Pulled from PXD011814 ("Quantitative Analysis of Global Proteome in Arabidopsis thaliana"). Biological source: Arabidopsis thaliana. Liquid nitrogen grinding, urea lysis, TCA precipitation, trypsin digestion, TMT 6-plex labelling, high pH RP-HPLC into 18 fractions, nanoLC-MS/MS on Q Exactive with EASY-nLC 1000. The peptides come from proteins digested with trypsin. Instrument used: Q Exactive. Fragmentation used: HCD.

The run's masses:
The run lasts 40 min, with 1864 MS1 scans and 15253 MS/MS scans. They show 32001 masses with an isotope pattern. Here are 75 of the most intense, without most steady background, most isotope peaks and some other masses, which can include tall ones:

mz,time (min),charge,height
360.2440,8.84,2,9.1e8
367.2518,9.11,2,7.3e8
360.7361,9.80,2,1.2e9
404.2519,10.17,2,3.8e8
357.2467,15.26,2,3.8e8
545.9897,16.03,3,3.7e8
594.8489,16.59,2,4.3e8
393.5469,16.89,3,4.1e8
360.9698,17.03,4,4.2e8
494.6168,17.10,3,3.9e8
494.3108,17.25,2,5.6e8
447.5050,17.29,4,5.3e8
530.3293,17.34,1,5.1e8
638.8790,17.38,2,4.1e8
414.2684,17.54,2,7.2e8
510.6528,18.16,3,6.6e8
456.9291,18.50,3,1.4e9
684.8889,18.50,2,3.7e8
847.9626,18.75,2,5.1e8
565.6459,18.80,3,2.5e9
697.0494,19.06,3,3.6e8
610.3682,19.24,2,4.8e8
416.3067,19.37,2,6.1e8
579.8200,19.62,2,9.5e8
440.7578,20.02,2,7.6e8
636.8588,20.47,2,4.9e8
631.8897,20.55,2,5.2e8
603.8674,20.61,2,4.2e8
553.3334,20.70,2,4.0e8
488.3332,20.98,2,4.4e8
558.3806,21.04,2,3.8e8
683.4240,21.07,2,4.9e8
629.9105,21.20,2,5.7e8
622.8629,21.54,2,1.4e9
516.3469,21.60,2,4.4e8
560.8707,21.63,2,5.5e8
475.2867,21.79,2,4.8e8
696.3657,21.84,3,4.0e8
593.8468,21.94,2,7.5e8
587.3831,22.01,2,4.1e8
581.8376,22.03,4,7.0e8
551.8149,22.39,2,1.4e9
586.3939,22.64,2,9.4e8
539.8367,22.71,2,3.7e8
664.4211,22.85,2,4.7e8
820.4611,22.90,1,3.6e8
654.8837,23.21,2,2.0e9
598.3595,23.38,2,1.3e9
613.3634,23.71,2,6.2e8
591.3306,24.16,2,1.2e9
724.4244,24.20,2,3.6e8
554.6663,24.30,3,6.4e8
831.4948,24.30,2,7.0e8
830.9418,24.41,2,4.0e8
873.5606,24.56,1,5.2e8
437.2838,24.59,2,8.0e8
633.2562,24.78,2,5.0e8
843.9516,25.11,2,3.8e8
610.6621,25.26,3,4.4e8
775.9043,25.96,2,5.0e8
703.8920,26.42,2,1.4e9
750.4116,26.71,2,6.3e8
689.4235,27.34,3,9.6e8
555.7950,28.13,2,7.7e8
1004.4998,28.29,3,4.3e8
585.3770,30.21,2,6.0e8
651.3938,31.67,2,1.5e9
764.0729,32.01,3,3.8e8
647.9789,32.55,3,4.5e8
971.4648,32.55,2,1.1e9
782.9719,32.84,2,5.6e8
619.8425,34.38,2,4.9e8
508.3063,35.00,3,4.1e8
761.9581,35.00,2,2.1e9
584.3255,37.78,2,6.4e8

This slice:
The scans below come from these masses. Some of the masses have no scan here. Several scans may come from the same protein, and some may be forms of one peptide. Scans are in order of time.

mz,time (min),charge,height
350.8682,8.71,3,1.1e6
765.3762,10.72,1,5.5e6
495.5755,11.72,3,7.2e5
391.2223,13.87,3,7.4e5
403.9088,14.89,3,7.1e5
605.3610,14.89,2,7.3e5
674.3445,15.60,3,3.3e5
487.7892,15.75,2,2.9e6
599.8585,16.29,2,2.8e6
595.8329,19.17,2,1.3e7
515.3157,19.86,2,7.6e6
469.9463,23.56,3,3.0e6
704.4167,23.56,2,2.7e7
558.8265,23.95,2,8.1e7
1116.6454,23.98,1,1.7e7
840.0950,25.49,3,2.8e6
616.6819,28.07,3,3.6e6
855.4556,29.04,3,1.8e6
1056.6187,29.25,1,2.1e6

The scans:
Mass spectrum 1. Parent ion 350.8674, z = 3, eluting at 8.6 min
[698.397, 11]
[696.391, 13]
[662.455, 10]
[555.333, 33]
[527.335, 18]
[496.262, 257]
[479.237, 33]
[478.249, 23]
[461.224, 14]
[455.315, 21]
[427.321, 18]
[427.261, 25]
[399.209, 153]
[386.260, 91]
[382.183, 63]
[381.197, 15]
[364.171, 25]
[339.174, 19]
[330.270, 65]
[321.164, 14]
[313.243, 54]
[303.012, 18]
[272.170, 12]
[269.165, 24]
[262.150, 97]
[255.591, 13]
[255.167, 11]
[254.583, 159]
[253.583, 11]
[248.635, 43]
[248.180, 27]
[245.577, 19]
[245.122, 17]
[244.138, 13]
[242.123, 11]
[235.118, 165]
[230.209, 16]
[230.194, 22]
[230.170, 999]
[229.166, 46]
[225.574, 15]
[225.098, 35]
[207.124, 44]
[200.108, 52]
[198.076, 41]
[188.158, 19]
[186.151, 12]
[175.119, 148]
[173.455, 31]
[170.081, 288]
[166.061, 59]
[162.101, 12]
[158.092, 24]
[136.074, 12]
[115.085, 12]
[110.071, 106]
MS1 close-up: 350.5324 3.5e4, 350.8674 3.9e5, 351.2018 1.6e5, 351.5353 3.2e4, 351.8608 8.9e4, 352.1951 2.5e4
Peptide: no peptide assigned

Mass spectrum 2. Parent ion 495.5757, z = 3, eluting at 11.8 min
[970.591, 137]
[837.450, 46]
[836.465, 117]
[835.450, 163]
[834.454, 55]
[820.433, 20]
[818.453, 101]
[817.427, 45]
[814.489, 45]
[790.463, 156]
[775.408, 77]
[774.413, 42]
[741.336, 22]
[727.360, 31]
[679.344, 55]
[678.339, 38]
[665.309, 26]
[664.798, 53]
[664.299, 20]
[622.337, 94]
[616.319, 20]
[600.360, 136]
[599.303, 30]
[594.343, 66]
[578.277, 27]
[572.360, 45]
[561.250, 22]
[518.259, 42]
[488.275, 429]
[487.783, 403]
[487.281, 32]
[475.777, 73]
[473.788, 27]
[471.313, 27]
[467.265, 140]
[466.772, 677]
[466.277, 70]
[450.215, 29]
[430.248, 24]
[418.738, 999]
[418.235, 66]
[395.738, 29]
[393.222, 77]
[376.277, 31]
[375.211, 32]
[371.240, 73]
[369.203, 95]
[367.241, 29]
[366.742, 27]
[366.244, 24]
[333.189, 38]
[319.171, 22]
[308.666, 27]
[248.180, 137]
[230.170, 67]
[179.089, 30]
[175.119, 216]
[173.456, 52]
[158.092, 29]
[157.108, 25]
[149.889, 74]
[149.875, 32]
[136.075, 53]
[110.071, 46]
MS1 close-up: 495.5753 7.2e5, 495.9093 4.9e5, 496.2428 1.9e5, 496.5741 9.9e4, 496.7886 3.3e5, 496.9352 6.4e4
Peptide: [TMT6plex]-DRDQYQMSGR
Posterior probability: 90%
Protein: Oleosin 18.5 kDa (At4g25140, P29525)
Fragment annotation:
  175.119 y1
  319.171 y3
  450.215 y4
  578.277 y5
  741.336 y6
  616.319 b3
  308.666 b3^2
  518.259 b6^2
  157.108 y1-H2O
  158.092 y1-NH3
  561.250 y5-NH3
  599.303 b3-NH3
  727.360 b4-NH3
  136.075 immonium Y
  230.170 intact tag

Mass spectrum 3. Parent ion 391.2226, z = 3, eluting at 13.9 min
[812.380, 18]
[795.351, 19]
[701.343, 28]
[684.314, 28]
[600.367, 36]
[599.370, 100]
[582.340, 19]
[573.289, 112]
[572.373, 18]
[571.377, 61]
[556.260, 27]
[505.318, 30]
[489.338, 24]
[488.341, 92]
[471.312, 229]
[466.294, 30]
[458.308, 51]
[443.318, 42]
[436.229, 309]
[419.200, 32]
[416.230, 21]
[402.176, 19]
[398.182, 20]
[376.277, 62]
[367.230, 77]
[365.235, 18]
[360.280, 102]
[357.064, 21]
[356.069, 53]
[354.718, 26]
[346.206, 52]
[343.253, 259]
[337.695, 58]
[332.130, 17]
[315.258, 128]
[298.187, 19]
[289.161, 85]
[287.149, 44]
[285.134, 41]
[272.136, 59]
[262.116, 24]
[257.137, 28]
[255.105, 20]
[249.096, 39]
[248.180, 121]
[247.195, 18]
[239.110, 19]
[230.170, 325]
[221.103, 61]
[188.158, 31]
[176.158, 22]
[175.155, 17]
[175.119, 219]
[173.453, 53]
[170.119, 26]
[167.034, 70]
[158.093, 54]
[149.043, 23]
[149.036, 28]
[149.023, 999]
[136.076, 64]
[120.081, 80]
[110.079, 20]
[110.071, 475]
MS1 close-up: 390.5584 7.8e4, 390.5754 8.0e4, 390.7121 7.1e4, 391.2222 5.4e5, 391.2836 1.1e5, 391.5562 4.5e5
Peptide: [TMT6plex]-LQQHFNR
Posterior probability: 99%
Protein: Myosin-1 (VIII-1, Q9LHE9) (or a close relative)
Fragment annotation:
  175.119 y1
  289.161 y2
  436.229 y3
  573.289 y4
  287.149 y4^2
  701.343 y5
  343.253 b1
  471.312 b2
  599.370 b3
  158.093 y1-NH3
  272.136 y2-NH3
  419.200 y3-NH3
  556.260 y4-NH3
  684.314 y5-NH3
  812.380 y6-NH3
  582.340 b3-NH3
  315.258 a1
  443.318 a2
  571.377 a3
  257.137 internal HF-CO
  285.134 internal HF
  110.071 immonium H
  120.081 immonium F
  230.170 intact tag

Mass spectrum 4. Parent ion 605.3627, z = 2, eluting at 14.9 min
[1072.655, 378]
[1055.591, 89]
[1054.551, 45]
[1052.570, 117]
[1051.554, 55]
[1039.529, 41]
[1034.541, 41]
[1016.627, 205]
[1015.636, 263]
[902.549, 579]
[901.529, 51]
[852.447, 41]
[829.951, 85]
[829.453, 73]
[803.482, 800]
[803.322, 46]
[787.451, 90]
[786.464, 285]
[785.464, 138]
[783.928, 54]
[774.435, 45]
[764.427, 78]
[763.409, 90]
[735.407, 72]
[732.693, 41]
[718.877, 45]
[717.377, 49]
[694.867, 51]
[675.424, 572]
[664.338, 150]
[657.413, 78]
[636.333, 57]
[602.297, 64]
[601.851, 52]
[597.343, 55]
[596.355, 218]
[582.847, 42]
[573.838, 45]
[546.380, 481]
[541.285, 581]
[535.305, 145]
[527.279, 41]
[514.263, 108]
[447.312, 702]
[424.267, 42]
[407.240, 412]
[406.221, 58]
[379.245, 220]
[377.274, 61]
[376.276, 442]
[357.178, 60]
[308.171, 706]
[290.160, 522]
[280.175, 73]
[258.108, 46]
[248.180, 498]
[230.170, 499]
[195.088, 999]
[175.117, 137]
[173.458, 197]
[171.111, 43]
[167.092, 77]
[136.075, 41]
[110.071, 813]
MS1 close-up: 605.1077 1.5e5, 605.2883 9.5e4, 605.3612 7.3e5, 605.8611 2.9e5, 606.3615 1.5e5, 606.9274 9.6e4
Peptide: HGLVQEVAK[TMT6plex]
Posterior probability: 99%
Protein: Delta-aminolevulinic acid dehydratase 1, chloroplastic (HEMB1, Q9SFH9)
Fragment annotation:
  376.276 y1
  447.312 y2
  546.380 y3
  675.424 y4
  803.482 y5
  902.549 y6
  1015.636 y7
  1072.655 y8
  195.088 b2
  308.171 b3
  407.240 b4
  664.338 b6
  763.409 b7
  657.413 y4-H2O
  785.464 y5-H2O
  290.160 b3-H2O
  167.092 a2
  280.175 a3
  379.245 a4
  596.355 precursor-H2O^2
  171.111 internal GL
  258.108 internal QE
  357.178 internal VQE
  110.071 immonium H
  230.170 intact tag

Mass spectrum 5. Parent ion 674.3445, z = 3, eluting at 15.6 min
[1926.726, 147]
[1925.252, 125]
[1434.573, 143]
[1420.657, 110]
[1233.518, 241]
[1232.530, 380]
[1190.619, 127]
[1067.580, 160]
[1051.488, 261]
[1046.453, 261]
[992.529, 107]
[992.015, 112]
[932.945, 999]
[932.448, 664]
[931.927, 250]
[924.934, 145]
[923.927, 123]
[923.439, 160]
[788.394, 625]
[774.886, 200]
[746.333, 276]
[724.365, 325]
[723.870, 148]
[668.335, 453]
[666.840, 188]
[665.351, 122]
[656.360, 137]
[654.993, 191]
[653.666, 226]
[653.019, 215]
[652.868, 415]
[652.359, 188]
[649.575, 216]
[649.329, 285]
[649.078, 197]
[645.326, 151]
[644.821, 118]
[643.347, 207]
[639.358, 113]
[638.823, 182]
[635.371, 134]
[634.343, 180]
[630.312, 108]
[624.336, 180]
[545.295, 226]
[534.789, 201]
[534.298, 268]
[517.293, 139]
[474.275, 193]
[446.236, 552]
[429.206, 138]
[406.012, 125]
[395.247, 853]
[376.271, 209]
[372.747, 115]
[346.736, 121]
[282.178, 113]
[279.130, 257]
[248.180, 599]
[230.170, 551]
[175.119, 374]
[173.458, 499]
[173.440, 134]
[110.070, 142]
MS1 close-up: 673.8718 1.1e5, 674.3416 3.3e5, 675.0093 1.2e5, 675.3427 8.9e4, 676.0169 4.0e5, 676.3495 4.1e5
Peptide: [TMT6plex]-K[TMT6plex]SDGEGGWGNEPSSR
Posterior probability: 90%
Protein: Transcription elongation factor SPT6 homolog (SPT6, A8MS85)
Fragment annotation:
  175.119 y1
  446.236 y4
  746.333 y7
  1046.453 y10
  1232.530 y12
  1434.573 y14
  395.247 b3^2
  545.295 b7^2
  666.840 b9^2
  723.870 b10^2
  788.394 b11^2
  429.206 y4-NH3
  668.335 precursor-H2O^3
  230.170 intact tag

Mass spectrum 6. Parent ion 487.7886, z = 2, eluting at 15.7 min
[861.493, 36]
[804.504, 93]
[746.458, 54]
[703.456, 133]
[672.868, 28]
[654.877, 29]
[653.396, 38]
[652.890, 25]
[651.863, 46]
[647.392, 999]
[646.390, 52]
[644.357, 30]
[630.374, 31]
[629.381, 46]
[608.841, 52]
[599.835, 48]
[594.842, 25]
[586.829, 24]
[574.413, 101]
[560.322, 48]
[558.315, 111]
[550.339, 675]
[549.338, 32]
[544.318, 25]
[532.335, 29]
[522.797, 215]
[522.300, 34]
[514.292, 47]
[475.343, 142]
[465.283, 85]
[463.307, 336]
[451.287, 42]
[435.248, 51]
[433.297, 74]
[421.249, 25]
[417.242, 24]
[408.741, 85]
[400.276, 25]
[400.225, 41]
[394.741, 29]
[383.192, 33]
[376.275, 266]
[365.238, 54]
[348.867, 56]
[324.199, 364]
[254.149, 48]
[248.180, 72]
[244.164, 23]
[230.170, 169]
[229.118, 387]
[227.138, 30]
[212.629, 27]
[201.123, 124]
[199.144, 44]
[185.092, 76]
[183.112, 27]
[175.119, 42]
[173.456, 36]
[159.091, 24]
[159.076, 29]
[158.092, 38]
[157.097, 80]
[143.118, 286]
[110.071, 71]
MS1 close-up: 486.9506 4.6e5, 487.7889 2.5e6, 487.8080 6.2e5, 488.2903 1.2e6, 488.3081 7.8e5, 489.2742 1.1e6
Peptide: unassigned

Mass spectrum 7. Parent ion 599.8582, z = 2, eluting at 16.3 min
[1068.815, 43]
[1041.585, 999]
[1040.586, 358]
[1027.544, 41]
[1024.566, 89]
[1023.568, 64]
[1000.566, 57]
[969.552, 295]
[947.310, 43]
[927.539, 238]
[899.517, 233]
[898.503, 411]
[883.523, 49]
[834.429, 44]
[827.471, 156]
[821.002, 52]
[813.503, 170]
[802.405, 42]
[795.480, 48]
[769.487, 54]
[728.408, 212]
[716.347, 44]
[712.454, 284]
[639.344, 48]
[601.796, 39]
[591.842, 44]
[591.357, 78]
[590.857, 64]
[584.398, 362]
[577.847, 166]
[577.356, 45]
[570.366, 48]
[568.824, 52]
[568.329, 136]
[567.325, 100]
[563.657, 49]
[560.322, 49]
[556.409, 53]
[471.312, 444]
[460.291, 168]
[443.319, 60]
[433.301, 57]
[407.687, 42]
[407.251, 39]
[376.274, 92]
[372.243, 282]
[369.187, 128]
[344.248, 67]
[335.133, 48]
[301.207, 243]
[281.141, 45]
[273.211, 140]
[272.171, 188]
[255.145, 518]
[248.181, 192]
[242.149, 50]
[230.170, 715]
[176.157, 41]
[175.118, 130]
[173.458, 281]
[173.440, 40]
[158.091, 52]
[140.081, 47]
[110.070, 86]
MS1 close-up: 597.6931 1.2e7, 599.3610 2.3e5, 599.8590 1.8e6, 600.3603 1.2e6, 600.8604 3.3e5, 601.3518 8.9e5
Peptide: [TMT6plex]-AAVLQTNPR
Posterior probability: 99%
Protein: Elongation factor-like 1 (At3g22980, A0A654F9U8)
Fragment annotation:
  175.118 y1
  272.171 y2
  728.408 y6
  827.471 y7
  898.503 y8
  301.207 b1
  372.243 b2
  471.312 b3
  584.398 b4
  712.454 b5
  813.503 b6
  927.539 b7
  158.091 y1-NH3
  255.145 y2-NH3
  369.187 y3-NH3
  273.211 a1
  344.248 a2
  443.319 a3
  590.857 precursor-H2O^2
  242.149 internal LQ
  230.170 intact tag
  591.357 precursor-H2O^2 M+1

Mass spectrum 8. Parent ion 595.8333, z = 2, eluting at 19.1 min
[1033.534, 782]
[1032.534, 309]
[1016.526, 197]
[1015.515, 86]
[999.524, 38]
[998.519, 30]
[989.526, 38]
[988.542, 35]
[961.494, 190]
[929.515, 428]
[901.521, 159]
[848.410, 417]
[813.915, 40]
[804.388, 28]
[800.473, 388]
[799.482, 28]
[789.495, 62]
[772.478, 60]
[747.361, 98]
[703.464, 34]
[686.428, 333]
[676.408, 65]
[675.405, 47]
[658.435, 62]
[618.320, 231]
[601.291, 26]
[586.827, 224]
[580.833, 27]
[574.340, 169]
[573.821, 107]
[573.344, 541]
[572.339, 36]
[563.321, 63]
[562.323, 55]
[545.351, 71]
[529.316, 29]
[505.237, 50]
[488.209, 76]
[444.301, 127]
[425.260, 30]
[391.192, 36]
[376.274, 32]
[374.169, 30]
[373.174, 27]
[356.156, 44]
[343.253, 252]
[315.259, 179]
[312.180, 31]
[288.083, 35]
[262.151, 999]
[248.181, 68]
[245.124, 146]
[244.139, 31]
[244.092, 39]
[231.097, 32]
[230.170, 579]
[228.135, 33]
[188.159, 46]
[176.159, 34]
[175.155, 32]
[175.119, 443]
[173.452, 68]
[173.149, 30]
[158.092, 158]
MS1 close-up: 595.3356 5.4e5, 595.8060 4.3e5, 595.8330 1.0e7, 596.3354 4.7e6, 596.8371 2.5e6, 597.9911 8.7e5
Peptide: [TMT6plex]-LTELNESR
Posterior probability: 99%
Protein: Uveal autoantigen with coiled-coil/ankyrin (DL3935W, A0A1P8B3W0)
Fragment annotation:
  175.119 y1
  262.151 y2
  391.192 y3
  505.237 y4
  618.320 y5
  747.361 y6
  848.410 y7
  343.253 b1
  444.301 b2
  573.344 b3
  686.428 b4
  800.473 b5
  929.515 b6
  158.092 y1-NH3
  244.139 y2-H2O
  245.124 y2-NH3
  374.169 y3-NH3
  488.209 y4-NH3
  601.291 y5-NH3
  999.524 b7-NH3
  315.259 a1
  545.351 a3
  658.435 a4
  772.478 a5
  901.521 a6
  586.827 precursor-H2O^2
  228.135 internal LN
  231.097 internal TE
  244.092 internal NE
  230.170 intact tag

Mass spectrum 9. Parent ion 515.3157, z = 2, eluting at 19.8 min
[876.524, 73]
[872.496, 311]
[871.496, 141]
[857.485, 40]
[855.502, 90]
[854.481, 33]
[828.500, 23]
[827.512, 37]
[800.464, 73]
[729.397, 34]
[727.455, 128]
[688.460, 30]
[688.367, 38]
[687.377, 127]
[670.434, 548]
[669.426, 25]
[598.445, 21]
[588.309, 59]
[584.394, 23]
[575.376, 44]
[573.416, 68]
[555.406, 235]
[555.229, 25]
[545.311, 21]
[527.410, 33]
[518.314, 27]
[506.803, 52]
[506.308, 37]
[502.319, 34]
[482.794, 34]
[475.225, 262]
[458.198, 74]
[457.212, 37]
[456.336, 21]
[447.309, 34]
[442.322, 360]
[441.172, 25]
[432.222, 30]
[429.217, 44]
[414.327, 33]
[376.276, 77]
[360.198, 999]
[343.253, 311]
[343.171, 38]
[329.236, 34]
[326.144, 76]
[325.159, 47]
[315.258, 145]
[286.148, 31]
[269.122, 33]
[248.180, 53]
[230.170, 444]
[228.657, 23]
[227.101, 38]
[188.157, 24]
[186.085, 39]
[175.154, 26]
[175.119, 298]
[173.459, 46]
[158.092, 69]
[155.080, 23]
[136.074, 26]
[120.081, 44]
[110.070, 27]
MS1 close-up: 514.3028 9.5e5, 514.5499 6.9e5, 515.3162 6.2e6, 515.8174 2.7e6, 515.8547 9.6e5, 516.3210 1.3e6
Peptide: [TMT6plex]-VLLDGQR
Posterior probability: 60%
Fragment annotation:
  175.119 y1
  360.198 y3
  475.225 y4
  588.309 y5
  329.236 b1
  442.322 b2
  555.406 b3
  670.434 b4
  727.455 b5
  158.092 y1-NH3
  286.148 y2-NH3
  343.171 y3-NH3
  457.212 y4-H2O
  458.198 y4-NH3
  414.327 a2
  527.410 a3
  506.308 precursor-H2O^2
  506.803 precursor-NH3^2
  186.085 internal GQ
  230.170 intact tag

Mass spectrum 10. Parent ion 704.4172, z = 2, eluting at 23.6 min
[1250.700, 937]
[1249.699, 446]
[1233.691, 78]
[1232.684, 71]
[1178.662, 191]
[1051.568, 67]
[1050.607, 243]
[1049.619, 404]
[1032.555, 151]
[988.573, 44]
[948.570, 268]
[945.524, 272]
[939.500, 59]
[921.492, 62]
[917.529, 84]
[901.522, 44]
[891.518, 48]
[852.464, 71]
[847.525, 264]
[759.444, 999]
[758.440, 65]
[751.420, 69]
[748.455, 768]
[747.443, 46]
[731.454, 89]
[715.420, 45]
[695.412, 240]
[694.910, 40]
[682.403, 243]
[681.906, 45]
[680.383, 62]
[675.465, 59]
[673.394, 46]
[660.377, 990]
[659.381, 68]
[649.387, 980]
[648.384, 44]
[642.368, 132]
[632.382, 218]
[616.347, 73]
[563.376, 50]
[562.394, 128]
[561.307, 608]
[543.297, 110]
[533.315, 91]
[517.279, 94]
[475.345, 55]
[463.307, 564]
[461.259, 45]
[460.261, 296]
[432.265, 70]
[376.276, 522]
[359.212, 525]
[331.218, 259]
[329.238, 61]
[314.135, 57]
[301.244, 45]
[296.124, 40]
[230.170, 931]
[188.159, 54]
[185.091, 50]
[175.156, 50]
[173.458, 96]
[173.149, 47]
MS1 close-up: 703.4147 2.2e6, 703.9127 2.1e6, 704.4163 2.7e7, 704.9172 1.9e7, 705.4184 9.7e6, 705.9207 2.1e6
Peptide: [TMT6plex]-ETTVVWSK[TMT6plex]
Posterior probability: 99%
Protein: Glycerol kinase (GLPK, Q9M8L4)
Fragment annotation:
  376.276 y1
  463.307 y2
  649.387 y3
  748.455 y4
  847.525 y5
  948.570 y6
  1049.619 y7
  359.212 b1
  460.261 b2
  561.307 b3
  660.377 b4
  759.444 b5
  945.524 b6
  1032.555 b7
  543.297 b3-H2O
  642.368 b4-H2O
  331.218 a1
  432.265 a2
  533.315 a3
  632.382 a4
  731.454 a5
  917.529 a6
  695.412 precursor-H2O^2
  230.170 intact tag

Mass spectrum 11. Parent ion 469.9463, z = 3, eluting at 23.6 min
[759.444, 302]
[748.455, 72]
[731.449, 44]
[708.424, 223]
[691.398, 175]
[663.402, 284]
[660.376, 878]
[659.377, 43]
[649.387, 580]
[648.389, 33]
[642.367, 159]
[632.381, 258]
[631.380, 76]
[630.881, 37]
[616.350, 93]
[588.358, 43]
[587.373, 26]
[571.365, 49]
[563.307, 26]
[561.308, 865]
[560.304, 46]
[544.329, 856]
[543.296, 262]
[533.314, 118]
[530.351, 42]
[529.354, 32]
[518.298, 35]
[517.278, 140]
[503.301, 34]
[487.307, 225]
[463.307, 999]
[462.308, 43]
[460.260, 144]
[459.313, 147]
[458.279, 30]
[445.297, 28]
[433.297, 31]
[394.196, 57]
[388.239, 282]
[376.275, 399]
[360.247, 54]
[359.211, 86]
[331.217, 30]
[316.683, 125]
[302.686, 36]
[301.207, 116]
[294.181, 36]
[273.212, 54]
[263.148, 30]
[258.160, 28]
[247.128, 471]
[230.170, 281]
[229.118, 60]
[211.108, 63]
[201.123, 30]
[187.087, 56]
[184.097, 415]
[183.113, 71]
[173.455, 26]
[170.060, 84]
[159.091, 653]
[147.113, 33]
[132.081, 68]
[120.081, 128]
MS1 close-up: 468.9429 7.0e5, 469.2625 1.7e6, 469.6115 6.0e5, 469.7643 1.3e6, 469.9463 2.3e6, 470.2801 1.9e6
Same neutral mass as scan 10, in a different charge state and at about the same time. Recurring here: that scan's b2, b3, b4, b5, y1, y2, y3 and y4.
Peptide: [TMT6plex]-ETTVVWSK[TMT6plex]
Posterior probability: 99%
Protein: Glycerol kinase (GLPK, Q9M8L4)
Fragment annotation:
  376.275 y1
  463.307 y2
  649.387 y3
  748.455 y4
  359.211 b1
  460.260 b2
  561.308 b3
  660.376 b4
  759.444 b5
  445.297 y2-H2O
  631.380 y3-H2O
  316.683 y3-NH3^2
  543.296 b3-H2O
  642.367 b4-H2O
  331.217 a1
  533.314 a3
  632.381 a4
  731.449 a5
  183.113 internal TV-H2O
  201.123 internal TV
  159.091 immonium W
  230.170 intact tag

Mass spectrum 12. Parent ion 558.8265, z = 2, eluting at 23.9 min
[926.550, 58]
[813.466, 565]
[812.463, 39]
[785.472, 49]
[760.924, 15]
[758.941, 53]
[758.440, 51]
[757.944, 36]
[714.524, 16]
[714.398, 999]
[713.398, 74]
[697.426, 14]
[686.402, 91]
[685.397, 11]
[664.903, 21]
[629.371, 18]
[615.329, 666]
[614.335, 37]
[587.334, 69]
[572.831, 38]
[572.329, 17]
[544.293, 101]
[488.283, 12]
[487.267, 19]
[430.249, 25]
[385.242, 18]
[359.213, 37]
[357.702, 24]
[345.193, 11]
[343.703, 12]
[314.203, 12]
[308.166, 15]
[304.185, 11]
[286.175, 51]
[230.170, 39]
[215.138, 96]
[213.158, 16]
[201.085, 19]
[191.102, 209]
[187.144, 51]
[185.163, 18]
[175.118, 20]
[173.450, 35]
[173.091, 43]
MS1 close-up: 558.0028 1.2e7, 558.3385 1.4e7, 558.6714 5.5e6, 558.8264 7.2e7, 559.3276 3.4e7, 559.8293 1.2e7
Peptide: [TMT6plex]-EAGGAVVLTA
Posterior probability: 99%
Protein: Large ribosomal subunit protein uL15y (RPL27AB, Q9LR33) (or a close relative)
Fragment annotation:
  191.102 y2
  304.185 y3
  758.440 y9
  359.213 b1
  430.249 b2
  487.267 b3
  544.293 b4
  615.329 b5
  714.398 b6
  813.466 b7
  926.550 b8
  173.091 y2-H2O
  286.175 y3-H2O
  385.242 y4-H2O
  587.334 a5
  686.402 a6
  785.472 a7
  185.163 internal VL-CO
  187.144 internal LT-CO
  213.158 internal VL
  215.138 internal LT
  230.170 intact tag

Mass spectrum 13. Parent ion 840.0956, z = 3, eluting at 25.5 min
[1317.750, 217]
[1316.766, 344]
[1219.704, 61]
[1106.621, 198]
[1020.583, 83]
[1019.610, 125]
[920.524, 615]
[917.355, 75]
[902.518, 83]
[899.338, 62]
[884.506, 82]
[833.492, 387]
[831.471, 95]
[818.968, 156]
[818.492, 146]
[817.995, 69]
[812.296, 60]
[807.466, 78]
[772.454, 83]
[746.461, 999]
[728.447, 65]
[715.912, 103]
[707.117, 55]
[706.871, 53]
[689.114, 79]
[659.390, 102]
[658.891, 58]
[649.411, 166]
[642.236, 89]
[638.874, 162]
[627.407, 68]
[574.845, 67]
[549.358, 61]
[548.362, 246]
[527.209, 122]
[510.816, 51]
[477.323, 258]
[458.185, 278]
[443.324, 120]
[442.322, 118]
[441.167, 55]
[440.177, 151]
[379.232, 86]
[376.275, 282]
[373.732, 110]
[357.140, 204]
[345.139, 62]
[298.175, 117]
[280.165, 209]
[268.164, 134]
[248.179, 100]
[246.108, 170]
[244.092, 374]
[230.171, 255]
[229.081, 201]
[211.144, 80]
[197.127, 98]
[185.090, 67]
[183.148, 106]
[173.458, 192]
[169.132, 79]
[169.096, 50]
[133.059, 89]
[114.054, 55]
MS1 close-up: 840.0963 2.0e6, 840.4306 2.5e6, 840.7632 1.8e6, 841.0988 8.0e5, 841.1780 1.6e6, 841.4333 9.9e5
Peptide: [Acetyl]-ADQTSDSTSPVAPLSVSSPTATK[TMT6plex]
Posterior probability: 99%
Protein: Uveal autoantigen with coiled-coil/ankyrin (DL3935W, A0A1P8B3W0)
Fragment annotation:
  376.275 y1
  477.323 y2
  548.362 y3
  649.411 y4
  746.461 y5
  373.732 y5^2
  833.492 y6
  920.524 y7
  1019.610 y8
  1106.621 y9
  1219.704 y10
  1316.766 y11
  658.891 y11^2
  114.054 b1
  229.081 b2
  357.140 b3
  458.185 b4
  728.447 y5-H2O
  902.518 y7-H2O
  440.177 b4-H2O
  441.167 b4-NH3
  527.209 b5-H2O
  642.236 b6-H2O
  917.355 b9-H2O
  169.096 internal AP
  169.132 internal PV-CO
  183.148 internal PL-CO
  185.090 internal SP
  197.127 internal PV
  211.144 internal PL
  244.092 internal DQ
  268.164 internal PVA
  280.165 internal PLS-H2O
  298.175 internal PLS
  345.139 internal DQT
  230.171 intact tag

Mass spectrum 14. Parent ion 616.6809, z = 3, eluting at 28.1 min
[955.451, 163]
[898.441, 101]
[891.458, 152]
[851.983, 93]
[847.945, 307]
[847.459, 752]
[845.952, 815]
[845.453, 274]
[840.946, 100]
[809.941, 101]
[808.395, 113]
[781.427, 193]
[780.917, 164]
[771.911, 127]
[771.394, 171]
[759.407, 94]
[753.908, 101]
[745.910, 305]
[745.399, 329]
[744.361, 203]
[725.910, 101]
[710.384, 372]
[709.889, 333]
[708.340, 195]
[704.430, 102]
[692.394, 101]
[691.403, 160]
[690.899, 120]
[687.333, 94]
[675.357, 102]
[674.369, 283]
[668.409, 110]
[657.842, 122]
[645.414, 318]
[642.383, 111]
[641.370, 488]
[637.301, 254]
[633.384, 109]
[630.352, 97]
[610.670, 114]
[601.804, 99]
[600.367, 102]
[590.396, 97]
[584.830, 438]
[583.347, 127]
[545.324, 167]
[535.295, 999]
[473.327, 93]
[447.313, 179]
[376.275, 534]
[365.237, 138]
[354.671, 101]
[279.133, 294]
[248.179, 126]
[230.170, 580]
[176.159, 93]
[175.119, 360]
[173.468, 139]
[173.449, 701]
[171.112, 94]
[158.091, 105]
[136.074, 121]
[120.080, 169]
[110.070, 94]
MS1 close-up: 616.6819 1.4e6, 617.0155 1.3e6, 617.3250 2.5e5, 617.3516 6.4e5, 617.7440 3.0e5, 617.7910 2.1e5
Peptide: [TMT6plex]-LK[TMT6plex]EMEEEAAALR
Posterior probability: 98%
Protein: Polyadenylate-binding protein 3 (PABN3, Q9LX90)
Fragment annotation:
  175.119 y1
  630.352 y6
  759.407 y7
  545.324 b5^2
  674.369 b7^2
  709.889 b8^2
  745.399 b9^2
  780.917 b10^2
  158.091 y1-NH3
  771.911 b10-H2O^2
  610.670 precursor-H2O^3
  230.170 intact tag

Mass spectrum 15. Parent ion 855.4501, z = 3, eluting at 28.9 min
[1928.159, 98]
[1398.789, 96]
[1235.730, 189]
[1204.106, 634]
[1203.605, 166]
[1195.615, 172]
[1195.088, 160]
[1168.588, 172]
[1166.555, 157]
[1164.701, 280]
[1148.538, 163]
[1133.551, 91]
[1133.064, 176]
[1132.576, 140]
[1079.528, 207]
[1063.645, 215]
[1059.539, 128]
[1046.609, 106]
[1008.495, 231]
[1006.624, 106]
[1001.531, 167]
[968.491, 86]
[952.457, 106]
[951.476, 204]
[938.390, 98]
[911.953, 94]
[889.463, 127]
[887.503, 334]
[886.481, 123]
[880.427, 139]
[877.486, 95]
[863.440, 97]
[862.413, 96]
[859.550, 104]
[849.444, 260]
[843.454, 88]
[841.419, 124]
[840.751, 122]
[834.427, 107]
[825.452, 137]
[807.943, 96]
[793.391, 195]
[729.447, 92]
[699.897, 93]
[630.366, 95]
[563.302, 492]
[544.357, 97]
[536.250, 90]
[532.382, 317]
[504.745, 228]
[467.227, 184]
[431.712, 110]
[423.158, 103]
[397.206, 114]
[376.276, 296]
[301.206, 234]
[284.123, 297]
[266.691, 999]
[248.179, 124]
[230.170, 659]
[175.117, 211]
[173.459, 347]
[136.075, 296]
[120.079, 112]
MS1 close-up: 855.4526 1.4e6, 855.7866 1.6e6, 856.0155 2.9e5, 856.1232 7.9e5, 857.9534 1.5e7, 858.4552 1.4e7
Peptide: [TMT6plex]-AFDTESAGASYATGFIVDK[TMT6plex]R
Posterior probability: 99%
Protein: Protease Do-like 7 (DEGP7, Q8RY22)
Fragment annotation:
  175.117 y1
  532.382 y2
  266.691 y2^2
  859.550 y5
  1006.624 y6
  1063.645 y7
  1164.701 y8
  1235.730 y9
  1398.789 y10
  699.897 y10^2
  886.481 y15^2
  1001.531 y17^2
  1132.576 y19^2
  301.206 b1
  563.302 b3
  793.391 b5
  880.427 b6
  951.476 b7
  1008.495 b8
  1079.528 b9
  1166.555 b10
  1195.615 b19^2
  630.366 y3-NH3
  729.447 y4-NH3
  1046.609 y7-NH3
  877.486 y15-H2O^2
  862.413 b6-H2O
  1148.538 b10-H2O
  849.444 precursor-H2O^3
  120.079 immonium F
  136.075 immonium Y
  230.170 intact tag

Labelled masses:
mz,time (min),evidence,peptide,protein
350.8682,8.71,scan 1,unknown,-
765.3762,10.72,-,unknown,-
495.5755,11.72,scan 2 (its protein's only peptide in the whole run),[TMT6plex]-DRDQYQMSGR,At4g25140 (rests on one peptide)
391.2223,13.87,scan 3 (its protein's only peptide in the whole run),[TMT6plex]-LQQHFNR,VIII-1 (or a close relative) (rests on one peptide)
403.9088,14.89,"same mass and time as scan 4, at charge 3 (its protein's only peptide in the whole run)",HGLVQEVAK[TMT6plex],HEMB1 (rests on one peptide)
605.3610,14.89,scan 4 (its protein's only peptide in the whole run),HGLVQEVAK[TMT6plex],HEMB1 (rests on one peptide)
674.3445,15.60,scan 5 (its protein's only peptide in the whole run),[TMT6plex]-K[TMT6plex]SDGEGGWGNEPSSR,SPT6 (rests on one peptide)
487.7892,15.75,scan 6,unknown,-
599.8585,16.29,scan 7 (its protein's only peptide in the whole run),[TMT6plex]-AAVLQTNPR,Elongation factor-like 1 (A0A654F9U8) (rests on one peptide)
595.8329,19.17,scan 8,[TMT6plex]-LTELNESR,Uveal autoantigen with coiled-coil/ankyrin (A0A1P8B3W0)
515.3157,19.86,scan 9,[TMT6plex]-VLLDGQR (uncertain),-
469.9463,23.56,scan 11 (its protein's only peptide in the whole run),[TMT6plex]-ETTVVWSK[TMT6plex],GLPK (rests on one peptide)
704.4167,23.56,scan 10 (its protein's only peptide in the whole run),[TMT6plex]-ETTVVWSK[TMT6plex],GLPK (rests on one peptide)
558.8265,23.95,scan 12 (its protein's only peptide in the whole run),[TMT6plex]-EAGGAVVLTA,RPL27AB (or a close relative) (rests on one peptide)
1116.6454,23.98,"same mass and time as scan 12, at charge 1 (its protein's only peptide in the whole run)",[TMT6plex]-EAGGAVVLTA,RPL27AB (or a close relative) (rests on one peptide)
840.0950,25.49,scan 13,[Acetyl]-ADQTSDSTSPVAPLSVSSPTATK[TMT6plex],Uveal autoantigen with coiled-coil/ankyrin (A0A1P8B3W0)
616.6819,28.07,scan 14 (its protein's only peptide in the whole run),[TMT6plex]-LK[TMT6plex]EMEEEAAALR,PABN3 (rests on one peptide)
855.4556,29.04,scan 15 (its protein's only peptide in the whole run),[TMT6plex]-AFDTESAGASYATGFIVDK[TMT6plex]R,DEGP7 (rests on one peptide)
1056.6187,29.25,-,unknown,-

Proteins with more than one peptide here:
- Scans 8 and 13: 2 peptides of Uveal autoantigen with coiled-coil/ankyrin (DL3935W, A0A1P8B3W0). These scans cover residues 2-24 and 35-42 of its 180 residues.